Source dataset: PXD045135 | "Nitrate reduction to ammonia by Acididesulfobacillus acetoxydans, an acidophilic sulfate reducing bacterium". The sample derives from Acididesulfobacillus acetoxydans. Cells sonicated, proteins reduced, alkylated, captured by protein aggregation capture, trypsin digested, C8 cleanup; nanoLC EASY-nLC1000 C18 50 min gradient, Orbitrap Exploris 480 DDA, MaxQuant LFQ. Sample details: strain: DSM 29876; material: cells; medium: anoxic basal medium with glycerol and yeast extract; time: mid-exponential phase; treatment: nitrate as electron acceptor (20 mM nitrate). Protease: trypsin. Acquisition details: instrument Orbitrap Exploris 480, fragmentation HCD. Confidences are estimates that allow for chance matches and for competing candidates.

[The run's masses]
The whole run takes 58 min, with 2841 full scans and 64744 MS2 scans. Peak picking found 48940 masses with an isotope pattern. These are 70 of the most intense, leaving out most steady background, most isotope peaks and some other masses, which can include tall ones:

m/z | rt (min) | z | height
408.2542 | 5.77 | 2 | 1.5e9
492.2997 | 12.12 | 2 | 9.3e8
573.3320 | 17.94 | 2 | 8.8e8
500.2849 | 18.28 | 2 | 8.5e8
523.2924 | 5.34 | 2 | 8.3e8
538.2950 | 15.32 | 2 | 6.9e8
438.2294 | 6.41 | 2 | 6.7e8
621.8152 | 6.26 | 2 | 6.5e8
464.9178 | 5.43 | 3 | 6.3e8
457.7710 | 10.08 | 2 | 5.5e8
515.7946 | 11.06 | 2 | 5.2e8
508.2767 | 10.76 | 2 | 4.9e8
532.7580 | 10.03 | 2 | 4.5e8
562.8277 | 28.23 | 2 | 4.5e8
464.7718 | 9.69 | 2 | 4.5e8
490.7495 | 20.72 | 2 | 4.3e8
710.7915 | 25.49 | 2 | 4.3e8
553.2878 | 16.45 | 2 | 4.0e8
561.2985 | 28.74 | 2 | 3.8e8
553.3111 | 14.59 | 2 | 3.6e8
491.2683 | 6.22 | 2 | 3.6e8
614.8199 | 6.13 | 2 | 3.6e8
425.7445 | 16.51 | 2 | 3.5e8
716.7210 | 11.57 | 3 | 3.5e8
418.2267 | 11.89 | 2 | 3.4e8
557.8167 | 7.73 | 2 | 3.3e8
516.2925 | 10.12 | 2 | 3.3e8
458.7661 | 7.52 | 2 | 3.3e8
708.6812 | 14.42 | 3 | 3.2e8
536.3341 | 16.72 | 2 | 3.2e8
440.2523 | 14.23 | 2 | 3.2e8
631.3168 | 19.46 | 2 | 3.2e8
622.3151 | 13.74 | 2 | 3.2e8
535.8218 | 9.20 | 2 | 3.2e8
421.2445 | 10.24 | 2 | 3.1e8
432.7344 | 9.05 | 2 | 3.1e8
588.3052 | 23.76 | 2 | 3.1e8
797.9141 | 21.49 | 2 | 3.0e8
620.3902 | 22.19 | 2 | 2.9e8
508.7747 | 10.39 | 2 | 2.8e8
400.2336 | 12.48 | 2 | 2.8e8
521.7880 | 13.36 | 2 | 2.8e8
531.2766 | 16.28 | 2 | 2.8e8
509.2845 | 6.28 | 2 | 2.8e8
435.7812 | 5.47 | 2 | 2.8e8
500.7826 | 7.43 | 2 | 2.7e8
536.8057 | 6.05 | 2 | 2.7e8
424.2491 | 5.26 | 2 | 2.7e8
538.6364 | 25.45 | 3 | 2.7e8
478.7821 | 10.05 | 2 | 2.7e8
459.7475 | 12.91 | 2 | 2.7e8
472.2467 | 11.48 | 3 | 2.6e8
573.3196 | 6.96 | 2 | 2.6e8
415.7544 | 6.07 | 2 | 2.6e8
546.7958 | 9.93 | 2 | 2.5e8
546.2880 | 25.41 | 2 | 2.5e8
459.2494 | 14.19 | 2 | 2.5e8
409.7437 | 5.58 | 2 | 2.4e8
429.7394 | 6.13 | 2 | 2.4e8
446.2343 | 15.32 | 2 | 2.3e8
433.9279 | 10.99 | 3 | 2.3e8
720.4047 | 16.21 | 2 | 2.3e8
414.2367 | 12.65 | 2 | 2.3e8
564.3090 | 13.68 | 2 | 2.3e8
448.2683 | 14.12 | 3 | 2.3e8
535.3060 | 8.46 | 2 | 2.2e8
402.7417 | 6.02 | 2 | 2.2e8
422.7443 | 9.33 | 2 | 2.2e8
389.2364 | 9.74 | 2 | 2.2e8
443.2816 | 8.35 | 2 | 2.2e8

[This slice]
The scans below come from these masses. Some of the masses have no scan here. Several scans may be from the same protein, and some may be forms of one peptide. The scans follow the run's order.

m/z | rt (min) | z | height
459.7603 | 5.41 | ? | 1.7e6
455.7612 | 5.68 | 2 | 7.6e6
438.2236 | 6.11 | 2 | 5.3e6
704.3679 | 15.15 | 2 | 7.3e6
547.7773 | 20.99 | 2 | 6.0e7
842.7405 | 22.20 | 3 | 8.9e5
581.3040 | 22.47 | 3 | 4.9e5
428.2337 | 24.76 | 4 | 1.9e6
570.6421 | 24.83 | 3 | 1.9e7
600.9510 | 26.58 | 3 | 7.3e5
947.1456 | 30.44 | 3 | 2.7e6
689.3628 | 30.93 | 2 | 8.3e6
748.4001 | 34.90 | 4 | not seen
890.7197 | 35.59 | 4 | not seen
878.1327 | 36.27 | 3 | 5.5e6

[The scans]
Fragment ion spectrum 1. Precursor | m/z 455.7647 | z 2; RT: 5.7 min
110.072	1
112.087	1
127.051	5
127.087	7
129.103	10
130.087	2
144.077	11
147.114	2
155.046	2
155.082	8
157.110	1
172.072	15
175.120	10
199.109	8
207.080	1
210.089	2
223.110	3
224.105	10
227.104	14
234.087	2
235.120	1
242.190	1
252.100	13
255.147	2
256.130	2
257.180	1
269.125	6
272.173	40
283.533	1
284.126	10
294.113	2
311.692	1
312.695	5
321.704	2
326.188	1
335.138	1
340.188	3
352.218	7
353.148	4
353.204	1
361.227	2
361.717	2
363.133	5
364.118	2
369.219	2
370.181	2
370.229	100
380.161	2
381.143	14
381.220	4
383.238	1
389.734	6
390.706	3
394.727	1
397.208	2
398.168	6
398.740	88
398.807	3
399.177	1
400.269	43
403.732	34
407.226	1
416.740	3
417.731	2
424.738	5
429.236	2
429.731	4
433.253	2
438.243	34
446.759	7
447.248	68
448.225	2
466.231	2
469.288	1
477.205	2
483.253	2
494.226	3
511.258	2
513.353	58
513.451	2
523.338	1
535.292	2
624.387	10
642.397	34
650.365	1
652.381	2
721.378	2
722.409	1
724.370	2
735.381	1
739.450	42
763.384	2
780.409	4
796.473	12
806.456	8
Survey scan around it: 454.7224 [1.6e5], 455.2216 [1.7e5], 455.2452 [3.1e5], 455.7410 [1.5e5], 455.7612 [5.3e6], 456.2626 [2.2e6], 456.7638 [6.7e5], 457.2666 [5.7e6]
Putative peptide: NGPEIKPR
How sure: almost certain, 99%
From: Rqc2 homolog RqcH (rqcH, A0A8S0W9S4)
Marked peaks: 112.087 = immonium R-17, 127.087 = internal GP-28, 144.077 = a2, 155.046 = b2-17, 155.082 = internal GP, 157.110 = y1-18, 172.072 = b2, 175.120 = y1, 199.109 = internal PE-28, 227.104 = internal PE, 252.100 = b3-17, 255.147 = y2-17, 257.180 = y4^2, 269.125 = b3, 272.173 = y2, 284.126 = internal GPE, 312.695 = y5-18^2, 321.704 = y5^2, 340.188 = internal PEI, 361.227 = y6-18^2, 361.717 = y6-17^2, 370.229 = y6^2, 380.161 = b4-18, 381.143 = b4-17, 383.238 = y3-17, 389.734 = y7-18^2, 397.208 = internal GPEI, 398.168 = b4, 398.740 = y7^2, 400.269 = y3, 446.759 = precursor-18^2, 447.248 = precursor-17^2, 494.226 = b5-17, 511.258 = b5, 513.353 = y4, 624.387 = y5-18, 642.397 = y5, 739.450 = y6, 796.473 = y7

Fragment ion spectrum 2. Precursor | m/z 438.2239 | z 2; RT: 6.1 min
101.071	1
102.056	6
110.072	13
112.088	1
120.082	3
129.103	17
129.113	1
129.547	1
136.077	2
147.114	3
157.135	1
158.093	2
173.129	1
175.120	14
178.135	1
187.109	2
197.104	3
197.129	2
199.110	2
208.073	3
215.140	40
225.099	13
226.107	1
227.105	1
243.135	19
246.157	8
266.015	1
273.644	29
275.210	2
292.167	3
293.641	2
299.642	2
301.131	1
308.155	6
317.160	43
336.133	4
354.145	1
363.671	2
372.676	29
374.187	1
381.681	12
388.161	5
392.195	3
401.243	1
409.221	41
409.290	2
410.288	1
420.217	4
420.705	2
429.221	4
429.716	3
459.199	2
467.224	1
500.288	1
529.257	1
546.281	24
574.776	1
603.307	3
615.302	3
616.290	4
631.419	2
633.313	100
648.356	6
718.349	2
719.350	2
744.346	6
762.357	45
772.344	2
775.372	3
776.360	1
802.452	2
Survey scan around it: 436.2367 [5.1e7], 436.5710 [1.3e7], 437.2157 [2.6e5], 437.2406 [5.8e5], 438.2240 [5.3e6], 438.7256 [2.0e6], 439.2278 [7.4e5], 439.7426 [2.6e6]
Putative peptide: LESHYAR
How sure: almost certain, 99%
From: Alkyl hydroperoxide reductase subunit C-like protein (DEACI_2632, A0A8S0X5W7)
Marked peaks: 102.056 = immonium E, 110.072 = immonium H, 112.088 = immonium R-17, 129.113 = immonium R, 136.077 = immonium Y, 158.093 = y1-17, 175.120 = y1, 197.104 = internal SH-28, 215.140 = a2, 225.099 = internal SH, 243.135 = b2, 246.157 = y2, 273.644 = y4^2, 301.131 = internal HY, 308.155 = y5-18^2, 317.160 = y5^2, 336.133 = internal ESH-18, 354.145 = internal ESH, 372.676 = y6-18^2, 381.681 = y6^2, 388.161 = internal SHY, 392.195 = y3-17, 409.221 = y3, 429.221 = precursor-18^2, 429.716 = precursor-17^2, 459.199 = internal SHYA, 467.224 = b4, 529.257 = y4-17, 546.281 = y4, 615.302 = y5-18, 616.290 = y5-17, 633.313 = y5, 744.346 = y6-18, 762.357 = y6

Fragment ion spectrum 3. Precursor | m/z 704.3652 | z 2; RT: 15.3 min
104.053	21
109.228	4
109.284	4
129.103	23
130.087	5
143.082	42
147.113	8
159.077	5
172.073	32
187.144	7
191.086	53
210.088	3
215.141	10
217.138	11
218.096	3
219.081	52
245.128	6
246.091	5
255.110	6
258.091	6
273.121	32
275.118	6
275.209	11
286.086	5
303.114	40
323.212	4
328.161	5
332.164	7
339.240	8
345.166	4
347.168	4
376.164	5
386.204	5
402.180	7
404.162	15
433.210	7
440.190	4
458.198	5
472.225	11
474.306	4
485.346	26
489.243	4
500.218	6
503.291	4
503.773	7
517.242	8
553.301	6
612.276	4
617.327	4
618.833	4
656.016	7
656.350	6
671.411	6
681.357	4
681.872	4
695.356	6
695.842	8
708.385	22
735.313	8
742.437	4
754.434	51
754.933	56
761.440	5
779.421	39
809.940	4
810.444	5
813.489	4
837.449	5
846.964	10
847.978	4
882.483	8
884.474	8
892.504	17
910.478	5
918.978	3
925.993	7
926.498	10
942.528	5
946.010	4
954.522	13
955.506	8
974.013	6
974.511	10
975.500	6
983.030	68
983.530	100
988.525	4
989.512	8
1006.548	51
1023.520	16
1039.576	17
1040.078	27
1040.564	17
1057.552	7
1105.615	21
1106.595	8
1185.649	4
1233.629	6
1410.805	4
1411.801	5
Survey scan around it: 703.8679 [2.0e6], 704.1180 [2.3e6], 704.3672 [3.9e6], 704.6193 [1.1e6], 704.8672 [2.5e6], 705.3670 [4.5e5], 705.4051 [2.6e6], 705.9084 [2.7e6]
Putative peptide: GNMVNLAGYRGQK
How sure: almost certain, 99%
From: Alkyl hydroperoxide reductase subunit C-like protein (DEACI_2632, A0A8S0X5W7)
Marked peaks: 104.053 = immonium M, 129.103 = y1-18, 130.087 = y1-17, 147.113 = y1, 172.073 = b2, 275.118 = a3, 286.086 = b3-17, 303.114 = b3, 402.180 = b4, 503.773 = y9^2, 618.833 = y11^2, 695.356 = precursor-18^2, 708.385 = y6, 779.421 = y7, 892.504 = y8, 989.512 = y9-17, 1006.548 = y9, 1105.615 = y10
Looks chimeric with: SMITGNMIGGSAGQPPKKDEAAGEPLKK [z=4] - 219.081 = b2, 275.209 = y2, 332.164 = b3, 433.210 = b4, 485.346 = y4, 671.411 = y6, 813.489 = y8, 942.528 = y9, 1057.552 = y10, 1185.649 = y11, 1410.805 = y13

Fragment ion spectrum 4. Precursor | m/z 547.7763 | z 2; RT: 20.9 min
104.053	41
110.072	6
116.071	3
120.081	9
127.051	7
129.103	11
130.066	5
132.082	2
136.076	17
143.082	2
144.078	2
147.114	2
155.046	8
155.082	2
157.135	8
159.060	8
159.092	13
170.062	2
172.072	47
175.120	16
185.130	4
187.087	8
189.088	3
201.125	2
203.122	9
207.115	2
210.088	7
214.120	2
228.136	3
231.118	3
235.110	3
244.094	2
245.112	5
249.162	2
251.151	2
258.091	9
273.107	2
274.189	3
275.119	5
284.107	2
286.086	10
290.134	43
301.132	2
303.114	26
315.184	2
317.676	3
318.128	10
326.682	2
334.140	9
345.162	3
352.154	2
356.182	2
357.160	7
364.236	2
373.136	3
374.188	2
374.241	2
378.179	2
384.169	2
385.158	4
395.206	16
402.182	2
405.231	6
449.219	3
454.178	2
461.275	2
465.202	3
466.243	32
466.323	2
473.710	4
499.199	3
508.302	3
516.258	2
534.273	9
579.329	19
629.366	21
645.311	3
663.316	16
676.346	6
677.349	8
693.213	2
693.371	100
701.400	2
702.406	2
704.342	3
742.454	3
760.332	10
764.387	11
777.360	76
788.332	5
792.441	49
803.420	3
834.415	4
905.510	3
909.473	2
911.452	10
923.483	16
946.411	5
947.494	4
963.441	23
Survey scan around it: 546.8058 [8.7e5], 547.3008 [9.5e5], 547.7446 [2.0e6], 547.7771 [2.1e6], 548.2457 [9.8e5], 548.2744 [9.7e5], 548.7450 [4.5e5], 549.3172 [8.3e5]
Compared with scan 3, the neutral mass is about 313.18 Da lighter. Recurring here: scan 3's b2, b3 and b4. Moved by the same mass: that scan's y6 to 395.206 (y3 here), y7 to 466.243 (y4 here), y8 to 579.329 (y5 here), y9 to 693.371 (y6 here), y10 to 792.441 (y7 here).
Putative peptide: GNMVNLAGYR
How sure: almost certain, 99%
From: Alkyl hydroperoxide reductase subunit C-like protein (DEACI_2632, A0A8S0X5W7)
Marked peaks: 104.053 = immonium M, 136.076 = immonium Y, 144.078 = a2, 155.046 = b2-17, 157.135 = internal LA-28, 172.072 = b2, 175.120 = y1, 185.130 = internal LA, 203.122 = internal MV-28, 214.120 = internal VN, 228.136 = internal NL, 231.118 = internal MV, 275.119 = a3, 286.086 = b3-17, 303.114 = b3, 345.162 = internal NMV, 374.188 = a4, 378.179 = y3-17, 384.169 = b4-18, 385.158 = b4-17, 395.206 = y3, 402.182 = b4, 449.219 = y4-17, 466.243 = y4, 499.199 = b5-17, 579.329 = y5, 676.346 = y6-17, 693.371 = y6, 792.441 = y7, 923.483 = y8
Looks chimeric with: MWNEEMVR [z=2] - 274.189 = y2, 318.128 = b2, 405.231 = y3, 534.273 = y4, 663.316 = y5, 777.360 = y6, 963.441 = y7

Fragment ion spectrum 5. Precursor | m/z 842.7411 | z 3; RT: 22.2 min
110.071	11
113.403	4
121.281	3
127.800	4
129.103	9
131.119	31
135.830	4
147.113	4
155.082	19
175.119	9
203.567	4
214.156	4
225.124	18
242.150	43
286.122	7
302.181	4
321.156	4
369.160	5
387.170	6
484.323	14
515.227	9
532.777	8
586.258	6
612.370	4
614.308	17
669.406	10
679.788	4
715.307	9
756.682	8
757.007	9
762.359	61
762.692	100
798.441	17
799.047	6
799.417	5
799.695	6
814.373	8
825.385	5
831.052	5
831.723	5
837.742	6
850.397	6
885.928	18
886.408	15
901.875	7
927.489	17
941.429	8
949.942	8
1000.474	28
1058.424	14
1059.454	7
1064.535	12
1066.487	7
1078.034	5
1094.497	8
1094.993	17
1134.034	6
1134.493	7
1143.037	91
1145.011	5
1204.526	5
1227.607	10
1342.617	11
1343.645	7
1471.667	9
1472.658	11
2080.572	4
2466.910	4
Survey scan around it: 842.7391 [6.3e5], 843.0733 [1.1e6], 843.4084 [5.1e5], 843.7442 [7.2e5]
Putative peptide: IQPGMTQAEVEDYHEEGQPLVR
How sure: almost certain, 99%
From: Rqc2 homolog RqcH (rqcH, A0A8S0W9S4)
Marked peaks: 110.071 = immonium H, 155.082 = internal PG, 175.119 = y1, 214.156 = a2, 225.124 = b2-17, 242.150 = b2, 286.122 = internal PGM, 387.170 = internal PGMT, 484.323 = y4, 515.227 = internal PGMTQ, 532.777 = y9^2, 614.308 = y10^2, 669.406 = y6, 798.441 = y7, 850.397 = y14^2, 885.928 = y15^2, 927.489 = y8, 941.429 = y16-17^2, 949.942 = y16^2, 1000.474 = y17^2, 1064.535 = y9, 1094.497 = y19^2, 1094.993 = y19^2 M+1, 1134.034 = y20-18^2, 1134.493 = y20-17^2, 1143.037 = y20^2, 1227.607 = y10, 1342.617 = y11, 1471.667 = y12, 1472.658 = y12 M+1

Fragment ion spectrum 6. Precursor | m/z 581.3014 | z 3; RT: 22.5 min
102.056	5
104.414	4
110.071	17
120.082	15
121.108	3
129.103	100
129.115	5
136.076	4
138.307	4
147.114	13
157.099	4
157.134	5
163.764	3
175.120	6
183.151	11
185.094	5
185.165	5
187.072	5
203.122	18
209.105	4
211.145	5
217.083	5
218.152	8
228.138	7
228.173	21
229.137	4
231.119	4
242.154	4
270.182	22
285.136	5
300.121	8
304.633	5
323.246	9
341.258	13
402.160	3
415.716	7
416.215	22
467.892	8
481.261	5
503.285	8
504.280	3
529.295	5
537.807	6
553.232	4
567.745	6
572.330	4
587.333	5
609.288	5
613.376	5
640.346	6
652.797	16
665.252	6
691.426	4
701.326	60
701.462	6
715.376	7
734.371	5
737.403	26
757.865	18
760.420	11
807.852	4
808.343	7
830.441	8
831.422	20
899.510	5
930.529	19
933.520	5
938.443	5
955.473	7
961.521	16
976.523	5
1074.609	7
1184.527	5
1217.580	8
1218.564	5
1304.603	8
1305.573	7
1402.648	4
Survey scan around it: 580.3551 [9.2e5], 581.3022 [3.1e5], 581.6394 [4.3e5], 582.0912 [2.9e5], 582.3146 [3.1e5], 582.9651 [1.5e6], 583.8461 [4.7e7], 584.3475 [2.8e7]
Putative peptide: VKLPSDFW[Dioxidation]PHGEVAK
How sure: highly likely, 90%
From: Alkyl hydroperoxide reductase subunit C-like protein (DEACI_2632, A0A8S0X5W7)
Marked peaks: 102.056 = immonium E, 110.071 = immonium H, 120.082 = immonium F, 129.103 = y1-18, 147.114 = y1, 211.145 = b2-17, 218.152 = y2, 228.173 = b2, 300.121 = internal PSD, 323.246 = b3-18, 341.258 = b3, 467.892 = y12^3, 503.285 = y5, 609.288 = y10^2, 640.346 = y6, 652.797 = y11^2, 701.326 = y12^2, 737.403 = y7, 757.865 = y13^2, 938.443 = y8-17, 955.473 = y8, 1217.580 = y10, 1304.603 = y11

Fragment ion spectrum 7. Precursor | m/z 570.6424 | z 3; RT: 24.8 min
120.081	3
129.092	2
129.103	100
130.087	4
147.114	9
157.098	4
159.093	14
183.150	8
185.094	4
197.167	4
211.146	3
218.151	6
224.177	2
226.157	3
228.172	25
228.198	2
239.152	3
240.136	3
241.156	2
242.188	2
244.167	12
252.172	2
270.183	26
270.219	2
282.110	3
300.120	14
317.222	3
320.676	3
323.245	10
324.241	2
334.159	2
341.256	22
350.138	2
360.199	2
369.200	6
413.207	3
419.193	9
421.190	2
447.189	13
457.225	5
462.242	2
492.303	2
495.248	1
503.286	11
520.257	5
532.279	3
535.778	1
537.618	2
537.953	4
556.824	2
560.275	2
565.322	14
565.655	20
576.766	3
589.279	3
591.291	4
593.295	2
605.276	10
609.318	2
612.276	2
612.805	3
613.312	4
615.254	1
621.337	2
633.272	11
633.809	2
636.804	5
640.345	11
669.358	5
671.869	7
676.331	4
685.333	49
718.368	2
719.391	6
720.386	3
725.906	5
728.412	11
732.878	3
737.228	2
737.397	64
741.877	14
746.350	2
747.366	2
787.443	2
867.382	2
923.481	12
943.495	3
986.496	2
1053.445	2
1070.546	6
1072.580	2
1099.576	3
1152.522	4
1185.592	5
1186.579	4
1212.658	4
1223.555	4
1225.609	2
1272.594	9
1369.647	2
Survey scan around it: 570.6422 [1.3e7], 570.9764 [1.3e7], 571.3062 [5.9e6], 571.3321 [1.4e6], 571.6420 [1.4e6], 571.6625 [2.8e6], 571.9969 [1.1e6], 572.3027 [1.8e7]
Against scan 6, this peptide measures about 31.98 Da lighter. Recurring here: scan 6's b2, b3, y1, y2, y5, y6 and y7. Shifted by that mass, divided by the ion's charge: that scan's y8 to 923.481, y10 to 1185.592, y10^2 to 593.295, y11^2 to 636.804, y12^2 to 685.333.
Putative peptide: VKLPSDFWPHGEVAK
How sure: almost certain, 99%
From: Alkyl hydroperoxide reductase subunit C-like protein (DEACI_2632, A0A8S0X5W7)
Marked peaks: 120.081 = immonium F, 129.103 = y1-18, 130.087 = y1-17, 147.114 = y1, 157.098 = internal PS-28, 159.093 = immonium W, 185.094 = internal PS, 211.146 = b2-17, 218.151 = y2, 228.172 = b2, 242.188 = internal KL, 282.110 = internal PSD-18, 300.120 = internal PSD, 317.222 = y3, 320.676 = y6^2, 323.245 = b3-18, 334.159 = internal FW, 341.256 = b3, 350.138 = internal SDF, 360.199 = y7-18^2, 369.200 = y7^2, 413.207 = internal LPSD, 447.189 = internal PSDF, 457.225 = y12^3, 462.242 = y8^2, 503.286 = y5, 520.257 = internal PHGEV, 535.778 = b9^2, 537.618 = y14^3, 537.953 = y14^3 M+1, 591.291 = internal PHGEVA, 593.295 = y10^2, 633.272 = internal PSDFW, 636.804 = y11^2, 640.345 = y6, 676.331 = y12-18^2, 685.333 = y12^2, 719.391 = y7-18, 732.878 = y13-18^2, 737.397 = y7, 741.877 = y13^2, 787.443 = b7, 923.481 = y8, 1185.592 = y10, 1272.594 = y11, 1369.647 = y12

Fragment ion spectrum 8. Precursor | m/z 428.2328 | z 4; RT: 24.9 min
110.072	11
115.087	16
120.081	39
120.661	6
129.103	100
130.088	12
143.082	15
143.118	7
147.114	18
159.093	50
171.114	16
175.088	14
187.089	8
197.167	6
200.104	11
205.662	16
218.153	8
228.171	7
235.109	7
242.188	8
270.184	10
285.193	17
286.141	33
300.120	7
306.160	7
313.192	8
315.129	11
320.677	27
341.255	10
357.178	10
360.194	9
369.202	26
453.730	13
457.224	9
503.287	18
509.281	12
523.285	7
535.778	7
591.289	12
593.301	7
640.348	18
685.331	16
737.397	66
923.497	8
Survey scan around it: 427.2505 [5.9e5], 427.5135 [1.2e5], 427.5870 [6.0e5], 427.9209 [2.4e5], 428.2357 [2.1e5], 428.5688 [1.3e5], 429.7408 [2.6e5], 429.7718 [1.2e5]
Same neutral mass as scan 7, in a different charge state and at about the same time. Shared peaks include that scan's y2, y5, y6, y6^2, y7, y7^2, y12^2 and y12^3.
Putative peptide: VKLPSDFWPHGEVAK
How sure: almost certain, 99%
From: Alkyl hydroperoxide reductase subunit C-like protein (DEACI_2632, A0A8S0X5W7)
Marked peaks: 110.072 = immonium H, 120.081 = immonium F, 129.103 = y1-18, 130.088 = y1-17, 143.118 = internal VA-28, 147.114 = y1, 159.093 = immonium W, 171.114 = internal VA, 218.153 = y2, 228.171 = b2, 242.188 = internal KL, 286.141 = internal GEV, 300.120 = internal PSD, 320.677 = y6^2, 341.255 = b3, 357.178 = internal GEVA, 360.194 = y7-18^2, 369.202 = y7^2, 453.730 = y8-17^2, 457.224 = y12^3, 503.287 = y5, 535.778 = b9^2, 591.289 = internal PHGEVA, 640.348 = y6, 685.331 = y12^2, 737.397 = y7

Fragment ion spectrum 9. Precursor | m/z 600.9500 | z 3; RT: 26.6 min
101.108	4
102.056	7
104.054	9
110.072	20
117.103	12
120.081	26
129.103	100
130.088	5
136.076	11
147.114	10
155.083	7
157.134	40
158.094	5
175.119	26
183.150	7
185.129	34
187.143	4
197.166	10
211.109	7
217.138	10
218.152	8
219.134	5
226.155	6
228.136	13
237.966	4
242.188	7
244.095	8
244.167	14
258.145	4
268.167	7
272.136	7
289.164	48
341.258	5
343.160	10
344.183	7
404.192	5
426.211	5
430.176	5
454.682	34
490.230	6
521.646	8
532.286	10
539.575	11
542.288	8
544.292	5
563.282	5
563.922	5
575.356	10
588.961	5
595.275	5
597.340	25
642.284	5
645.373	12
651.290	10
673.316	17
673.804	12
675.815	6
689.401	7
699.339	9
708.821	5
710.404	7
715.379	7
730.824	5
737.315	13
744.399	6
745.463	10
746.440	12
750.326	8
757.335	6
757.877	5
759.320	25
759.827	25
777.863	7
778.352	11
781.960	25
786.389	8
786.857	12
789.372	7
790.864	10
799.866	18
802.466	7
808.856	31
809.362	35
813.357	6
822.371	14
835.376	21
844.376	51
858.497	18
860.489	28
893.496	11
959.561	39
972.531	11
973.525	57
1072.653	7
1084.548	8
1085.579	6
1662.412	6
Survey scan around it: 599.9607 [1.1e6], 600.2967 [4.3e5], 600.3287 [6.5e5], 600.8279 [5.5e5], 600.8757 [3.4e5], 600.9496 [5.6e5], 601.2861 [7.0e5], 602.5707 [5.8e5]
Putative peptide: IAVGDMAPDFTLKDNR plus a calcium ion in place of two protons (+37.947 Da), site not determined
How sure: highly likely, 90%
From: Alkyl hydroperoxide reductase subunit C-like protein (DEACI_2632, A0A8S0X5W7)
Marked peaks: 101.108 = immonium K, 104.054 = immonium M, 120.081 = immonium F, 157.134 = a2, 158.094 = y1-17, 175.119 = y1, 185.129 = b2, 228.136 = internal AVG, 272.136 = y2-17, 289.164 = y2, 404.192 = y3, 532.286 = y4, 539.575 = y14^3, 544.292 = y9-18^2, 595.275 = precursor-17^3, 645.373 = y5, 699.339 = b13^2, 730.824 = y12^2, 750.326 = y13-18^2, 759.320 = y13^2, 759.827 = y13^2 M+1, 799.866 = y14-18^2, 808.856 = y14^2, 809.362 = y14^2 M+1, 835.376 = y15-18^2, 844.376 = y15^2, 893.496 = y7

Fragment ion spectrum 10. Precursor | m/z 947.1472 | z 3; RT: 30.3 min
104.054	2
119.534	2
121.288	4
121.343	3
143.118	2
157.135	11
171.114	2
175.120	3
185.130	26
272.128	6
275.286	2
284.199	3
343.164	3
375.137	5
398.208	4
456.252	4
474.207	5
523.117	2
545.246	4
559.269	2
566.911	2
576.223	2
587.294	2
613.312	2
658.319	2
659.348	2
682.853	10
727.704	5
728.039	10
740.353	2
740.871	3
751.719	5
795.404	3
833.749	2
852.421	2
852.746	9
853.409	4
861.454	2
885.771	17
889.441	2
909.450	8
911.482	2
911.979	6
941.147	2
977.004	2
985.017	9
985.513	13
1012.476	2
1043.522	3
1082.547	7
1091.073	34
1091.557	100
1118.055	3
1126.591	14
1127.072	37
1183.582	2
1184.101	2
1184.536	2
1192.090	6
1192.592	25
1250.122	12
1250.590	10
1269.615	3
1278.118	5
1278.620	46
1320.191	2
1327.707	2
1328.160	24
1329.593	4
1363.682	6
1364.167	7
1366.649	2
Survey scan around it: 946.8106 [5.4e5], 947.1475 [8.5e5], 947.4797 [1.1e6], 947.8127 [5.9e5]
Putative peptide: IAVGDMAPDFTLKDN[Deamidated]RGNMVNLAGYR
How sure: less likely, 30%
Alternative assignments: IAVGDMAPDFTLKDNRGNMVN[Deamidated]LAGYR [less likely, 20%]; IAVGDMAPDFTLKDNRGN[Deamidated]MVNLAGYR [less likely, 15%]
From: Alkyl hydroperoxide reductase subunit C-like protein (DEACI_2632, A0A8S0X5W7), if the peptide is right
Marked peaks (first sequence): 104.054 = immonium M, 143.118 = internal AV-28, 157.135 = a2, 171.114 = internal AV, 175.120 = y1, 185.130 = b2, 272.128 = internal VGD, 284.199 = b3, 343.164 = internal AVGD, 375.137 = internal GDMA, 456.252 = b5, 587.294 = b6, 740.871 = y13^2, 852.746 = y23^3, 861.454 = y15^2, 885.771 = y24^3, 909.450 = y25^3, 911.979 = y16^2, 941.147 = precursor-18^3, 977.004 = y17-17^2, 985.513 = y17^2, 1082.547 = y19-18^2, 1091.557 = y19^2, 1118.055 = y20-18^2, 1127.072 = y20^2, 1183.582 = y21-18^2, 1192.592 = y21^2, 1250.122 = y22^2, 1269.615 = y23-18^2, 1278.620 = y23^2, 1328.160 = y24^2, 1363.682 = y25^2

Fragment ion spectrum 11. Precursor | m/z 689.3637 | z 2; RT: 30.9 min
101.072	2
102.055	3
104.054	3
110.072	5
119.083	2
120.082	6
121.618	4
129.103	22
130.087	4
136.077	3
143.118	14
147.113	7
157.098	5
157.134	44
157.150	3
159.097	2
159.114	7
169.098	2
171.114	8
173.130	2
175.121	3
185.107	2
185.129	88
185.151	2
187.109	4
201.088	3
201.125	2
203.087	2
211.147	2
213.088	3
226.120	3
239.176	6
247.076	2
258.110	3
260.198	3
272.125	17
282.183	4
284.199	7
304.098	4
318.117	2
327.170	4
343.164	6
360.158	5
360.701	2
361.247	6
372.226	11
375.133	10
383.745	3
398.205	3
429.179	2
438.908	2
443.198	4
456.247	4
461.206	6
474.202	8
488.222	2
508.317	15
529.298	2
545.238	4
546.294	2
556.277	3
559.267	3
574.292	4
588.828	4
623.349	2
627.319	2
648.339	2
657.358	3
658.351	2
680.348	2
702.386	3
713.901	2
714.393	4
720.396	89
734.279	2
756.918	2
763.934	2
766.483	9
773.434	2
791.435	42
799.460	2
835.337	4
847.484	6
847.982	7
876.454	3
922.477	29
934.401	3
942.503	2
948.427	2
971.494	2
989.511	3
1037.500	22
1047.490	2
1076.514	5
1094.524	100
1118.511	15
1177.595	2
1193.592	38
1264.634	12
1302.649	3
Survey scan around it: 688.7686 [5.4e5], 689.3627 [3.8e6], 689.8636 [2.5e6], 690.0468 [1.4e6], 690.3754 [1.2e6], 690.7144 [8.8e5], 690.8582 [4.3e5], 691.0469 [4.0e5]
Putative peptide: IAVGDMAPDFTLK
How sure: almost certain, 99%
From: Alkyl hydroperoxide reductase subunit C-like protein (DEACI_2632, A0A8S0X5W7)
Marked peaks: 104.054 = immonium M, 120.082 = immonium F, 129.103 = y1-18, 130.087 = y1-17, 143.118 = internal AV-28, 147.113 = y1, 157.098 = internal VG, 157.134 = a2, 169.098 = internal AP, 171.114 = internal AV, 185.129 = b2, 203.087 = internal MA, 213.088 = internal PD, 247.076 = internal DM, 260.198 = y2, 272.125 = internal VGD, 284.199 = b3, 304.098 = internal GDM, 343.164 = internal AVGD, 360.158 = internal PDF, 360.701 = y6^2, 361.247 = y3, 375.133 = internal GDMA, 456.247 = b5, 461.206 = internal PDFT, 508.317 = y4, 574.292 = internal PDFTL, 623.349 = y5, 680.348 = precursor-18^2, 702.386 = y6-18, 720.396 = y6, 773.434 = y7-18, 791.435 = y7, 922.477 = y8, 1037.500 = y9, 1076.514 = y10-18, 1094.524 = y10, 1118.511 = b11, 1193.592 = y11, 1264.634 = y12

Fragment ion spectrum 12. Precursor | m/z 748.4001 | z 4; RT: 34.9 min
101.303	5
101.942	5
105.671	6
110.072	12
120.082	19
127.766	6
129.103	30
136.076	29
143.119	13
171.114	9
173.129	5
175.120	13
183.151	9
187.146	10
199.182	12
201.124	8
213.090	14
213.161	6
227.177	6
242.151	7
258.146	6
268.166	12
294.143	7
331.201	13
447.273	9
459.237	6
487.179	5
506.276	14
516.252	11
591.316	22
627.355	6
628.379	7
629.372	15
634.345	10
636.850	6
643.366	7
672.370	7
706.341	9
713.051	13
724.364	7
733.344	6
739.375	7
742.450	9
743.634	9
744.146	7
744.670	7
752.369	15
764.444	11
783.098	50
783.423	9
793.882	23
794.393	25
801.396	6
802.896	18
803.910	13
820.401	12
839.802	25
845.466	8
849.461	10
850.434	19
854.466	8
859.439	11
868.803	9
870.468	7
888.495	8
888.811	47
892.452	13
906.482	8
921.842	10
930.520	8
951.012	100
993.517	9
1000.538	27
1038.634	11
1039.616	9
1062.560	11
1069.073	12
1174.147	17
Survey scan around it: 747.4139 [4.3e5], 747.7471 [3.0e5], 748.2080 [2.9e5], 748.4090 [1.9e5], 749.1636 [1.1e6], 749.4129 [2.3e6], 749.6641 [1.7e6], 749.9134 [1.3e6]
Putative peptide: ALESHYARFEELGTIPLGLSVDPYPSK selected as M+1
How sure: highly likely, 90%
From: Alkyl hydroperoxide reductase subunit C-like protein (DEACI_2632, A0A8S0X5W7)
Marked peaks: 110.072 = immonium H, 120.082 = immonium F, 129.103 = y1-18, 136.076 = immonium Y, 258.146 = internal GLS, 268.166 = internal PLG, 331.201 = y3, 591.316 = y5, 636.850 = y12^2, 706.341 = y6, 743.634 = precursor-18^4, 752.369 = b13^2, 793.882 = b14-18^2, 794.393 = b14-17^2, 802.896 = b14^2, 850.434 = b15-18^2, 859.439 = b15^2, 892.452 = y8, 1062.560 = y10

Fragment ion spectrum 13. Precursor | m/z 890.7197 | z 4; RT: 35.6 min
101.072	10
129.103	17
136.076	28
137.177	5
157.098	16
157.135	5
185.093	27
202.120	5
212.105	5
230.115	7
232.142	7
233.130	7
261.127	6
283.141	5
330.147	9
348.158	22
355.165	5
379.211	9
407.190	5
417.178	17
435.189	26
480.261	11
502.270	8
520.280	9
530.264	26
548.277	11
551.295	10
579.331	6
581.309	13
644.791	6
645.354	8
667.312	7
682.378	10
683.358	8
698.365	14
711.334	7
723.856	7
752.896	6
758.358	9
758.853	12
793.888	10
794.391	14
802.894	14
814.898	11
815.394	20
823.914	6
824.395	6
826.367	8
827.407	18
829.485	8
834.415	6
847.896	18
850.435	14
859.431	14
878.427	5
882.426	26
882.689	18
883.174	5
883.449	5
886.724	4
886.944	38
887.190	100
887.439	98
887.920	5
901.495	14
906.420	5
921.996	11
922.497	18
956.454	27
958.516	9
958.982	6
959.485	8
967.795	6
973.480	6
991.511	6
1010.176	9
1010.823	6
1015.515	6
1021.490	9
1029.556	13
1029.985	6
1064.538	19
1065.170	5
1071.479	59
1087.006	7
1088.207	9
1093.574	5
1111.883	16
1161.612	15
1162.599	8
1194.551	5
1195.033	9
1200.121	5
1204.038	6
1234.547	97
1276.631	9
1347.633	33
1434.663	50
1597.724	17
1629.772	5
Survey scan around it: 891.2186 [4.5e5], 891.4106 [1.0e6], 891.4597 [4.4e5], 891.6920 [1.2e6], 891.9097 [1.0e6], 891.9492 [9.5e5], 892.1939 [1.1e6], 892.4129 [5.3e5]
Putative peptide: ALESHYARFEELGTIPLGLSVDPYPSKNAWAK
How sure: highly likely, 90%
From: Alkyl hydroperoxide reductase subunit C-like protein (DEACI_2632, A0A8S0X5W7)
Marked peaks: 129.103 = y1-18, 136.076 = immonium Y, 157.135 = a2, 581.309 = y10^2, 667.312 = b11^2, 723.856 = b12^2, 793.888 = b14-18^2, 794.391 = b14-18^2 M+1, 802.894 = b14^2, 850.435 = b15-18^2, 859.431 = b15^2, 901.495 = y8, 921.996 = y17^2, 922.497 = y17^2 M+1, 1161.612 = y10, 1200.121 = b22^2, 1276.631 = y11
Looks chimeric with: SPYSLYDEEFATFGR [z=2] - 185.093 = b2, 232.142 = y2, 348.158 = b3, 379.211 = y3, 435.189 = b4, 480.261 = y4, 548.277 = b5, 551.295 = y5, 698.365 = y6, 711.334 = b6, 826.367 = b7, 827.407 = y7, 956.454 = y8, 1071.479 = y9, 1234.547 = y10, 1347.633 = y11, 1434.663 = y12, 1597.724 = y13

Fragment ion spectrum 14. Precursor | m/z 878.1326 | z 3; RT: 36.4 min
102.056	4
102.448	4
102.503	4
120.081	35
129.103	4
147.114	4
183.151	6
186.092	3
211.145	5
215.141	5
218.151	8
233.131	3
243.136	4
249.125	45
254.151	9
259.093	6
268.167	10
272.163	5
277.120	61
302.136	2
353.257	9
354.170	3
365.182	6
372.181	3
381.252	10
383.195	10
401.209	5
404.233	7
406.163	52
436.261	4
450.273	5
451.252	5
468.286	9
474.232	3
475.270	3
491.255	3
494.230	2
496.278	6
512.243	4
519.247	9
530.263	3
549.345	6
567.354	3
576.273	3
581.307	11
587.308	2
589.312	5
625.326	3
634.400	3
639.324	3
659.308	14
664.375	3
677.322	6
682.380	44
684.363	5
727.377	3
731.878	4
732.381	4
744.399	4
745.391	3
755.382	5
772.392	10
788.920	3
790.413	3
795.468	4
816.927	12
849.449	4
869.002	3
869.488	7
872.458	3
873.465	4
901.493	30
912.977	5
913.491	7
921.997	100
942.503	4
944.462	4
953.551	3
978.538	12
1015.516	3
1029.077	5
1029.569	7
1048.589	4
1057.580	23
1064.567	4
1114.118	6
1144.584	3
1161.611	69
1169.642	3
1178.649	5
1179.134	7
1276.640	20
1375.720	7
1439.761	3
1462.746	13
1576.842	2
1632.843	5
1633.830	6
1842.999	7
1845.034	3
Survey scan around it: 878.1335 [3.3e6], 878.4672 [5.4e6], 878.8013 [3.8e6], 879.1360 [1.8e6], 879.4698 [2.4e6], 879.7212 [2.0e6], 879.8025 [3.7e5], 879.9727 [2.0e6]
Relative to scan 13, the neutral mass is about 927.47 Da lighter. The peaks in common include that scan's y8, y10, y10^2, y11 and y17^2.
Putative peptide: FEELGTIPLGLSVDPYPSKNAWAK
How sure: almost certain, 99%
From: Alkyl hydroperoxide reductase subunit C-like protein (DEACI_2632, A0A8S0X5W7)
Marked peaks: 102.056 = immonium E, 120.081 = immonium F, 129.103 = y1-18, 147.114 = y1, 183.151 = internal IP-28, 211.145 = internal IP, 215.141 = internal TI, 218.151 = y2, 243.136 = internal EL, 249.125 = a2, 254.151 = internal LGT-18, 259.093 = internal EE, 268.167 = internal PLG, 272.163 = internal LGT, 277.120 = b2, 302.136 = internal SVD, 354.170 = internal EEL-18, 372.181 = internal EEL, 381.252 = internal IPLG, 401.209 = internal ELGT, 404.233 = y3, 406.163 = b3, 451.252 = y8^2, 468.286 = internal PLGLS, 475.270 = y4, 491.255 = a4, 519.247 = b4, 567.354 = internal PLGLSV, 576.273 = b5, 581.307 = y10^2, 589.312 = y5, 659.308 = b6-18, 677.322 = b6, 731.878 = y13^2, 732.381 = y13^2 M+1, 772.392 = b7-18, 790.413 = b7, 816.927 = y15^2, 872.458 = precursor-17^3, 873.465 = y16^2, 901.493 = y8, 912.977 = y17-18^2, 913.491 = y17-17^2, 921.997 = y17^2, 978.538 = y18^2, 1029.077 = y19^2, 1048.589 = y20-18^2, 1057.580 = y20^2, 1064.567 = y9, 1114.118 = y21^2, 1144.584 = y10-17, 1161.611 = y10, 1169.642 = y22-18^2, 1178.649 = y22^2, 1276.640 = y11, 1375.720 = y12, 1462.746 = y13, 1632.843 = y15, 1842.999 = y17

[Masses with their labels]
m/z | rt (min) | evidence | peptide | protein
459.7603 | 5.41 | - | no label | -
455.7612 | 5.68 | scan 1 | NGPEIKPR | rqcH
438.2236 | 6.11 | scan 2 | LESHYAR | Alkyl hydroperoxide reductase subunit C-like protein (A0A8S0X5W7)
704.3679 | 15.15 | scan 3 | GNMVNLAGYRGQK | Alkyl hydroperoxide reductase subunit C-like protein (A0A8S0X5W7)
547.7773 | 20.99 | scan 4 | GNMVNLAGYR | Alkyl hydroperoxide reductase subunit C-like protein (A0A8S0X5W7)
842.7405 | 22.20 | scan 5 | IQPGMTQAEVEDYHEEGQPLVR | rqcH
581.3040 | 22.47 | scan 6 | VKLPSDFW[Dioxidation]PHGEVAK | Alkyl hydroperoxide reductase subunit C-like protein (A0A8S0X5W7)
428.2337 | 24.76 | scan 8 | VKLPSDFWPHGEVAK | Alkyl hydroperoxide reductase subunit C-like protein (A0A8S0X5W7)
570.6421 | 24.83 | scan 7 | VKLPSDFWPHGEVAK | Alkyl hydroperoxide reductase subunit C-like protein (A0A8S0X5W7)
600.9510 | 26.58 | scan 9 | IAVGDMAPDFTLKDNR with a calcium ion in place of two protons (+37.947 Da) (unlocalised) | Alkyl hydroperoxide reductase subunit C-like protein (A0A8S0X5W7)
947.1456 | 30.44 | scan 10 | IAVGDMAPDFTLKDN[Deamidated]RGNMVNLAGYR (only a guess) | Alkyl hydroperoxide reductase subunit C-like protein (A0A8S0X5W7), if the peptide is right
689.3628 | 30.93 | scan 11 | IAVGDMAPDFTLK | Alkyl hydroperoxide reductase subunit C-like protein (A0A8S0X5W7)
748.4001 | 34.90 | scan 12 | ALESHYARFEELGTIPLGLSVDPYPSK selected as M+1 | Alkyl hydroperoxide reductase subunit C-like protein (A0A8S0X5W7)
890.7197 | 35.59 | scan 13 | ALESHYARFEELGTIPLGLSVDPYPSKNAWAK | Alkyl hydroperoxide reductase subunit C-like protein (A0A8S0X5W7)
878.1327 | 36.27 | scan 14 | FEELGTIPLGLSVDPYPSKNAWAK | Alkyl hydroperoxide reductase subunit C-like protein (A0A8S0X5W7)

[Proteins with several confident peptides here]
- Scans 1 and 5: 2 peptides of Rqc2 homolog RqcH (rqcH, A0A8S0W9S4). These scans cover residues 354-375 and 466-473 of its 609 residues.
- Scans 2, 3, 4, 6, 7, 8, 9, 11, 12, 13 and 14: 9 peptides of Alkyl hydroperoxide reductase subunit C-like protein (DEACI_2632, A0A8S0X5W7). These scans cover residues 5-33, 53-84 and 91-105 of its 154 residues. Scan 10 may belong here too.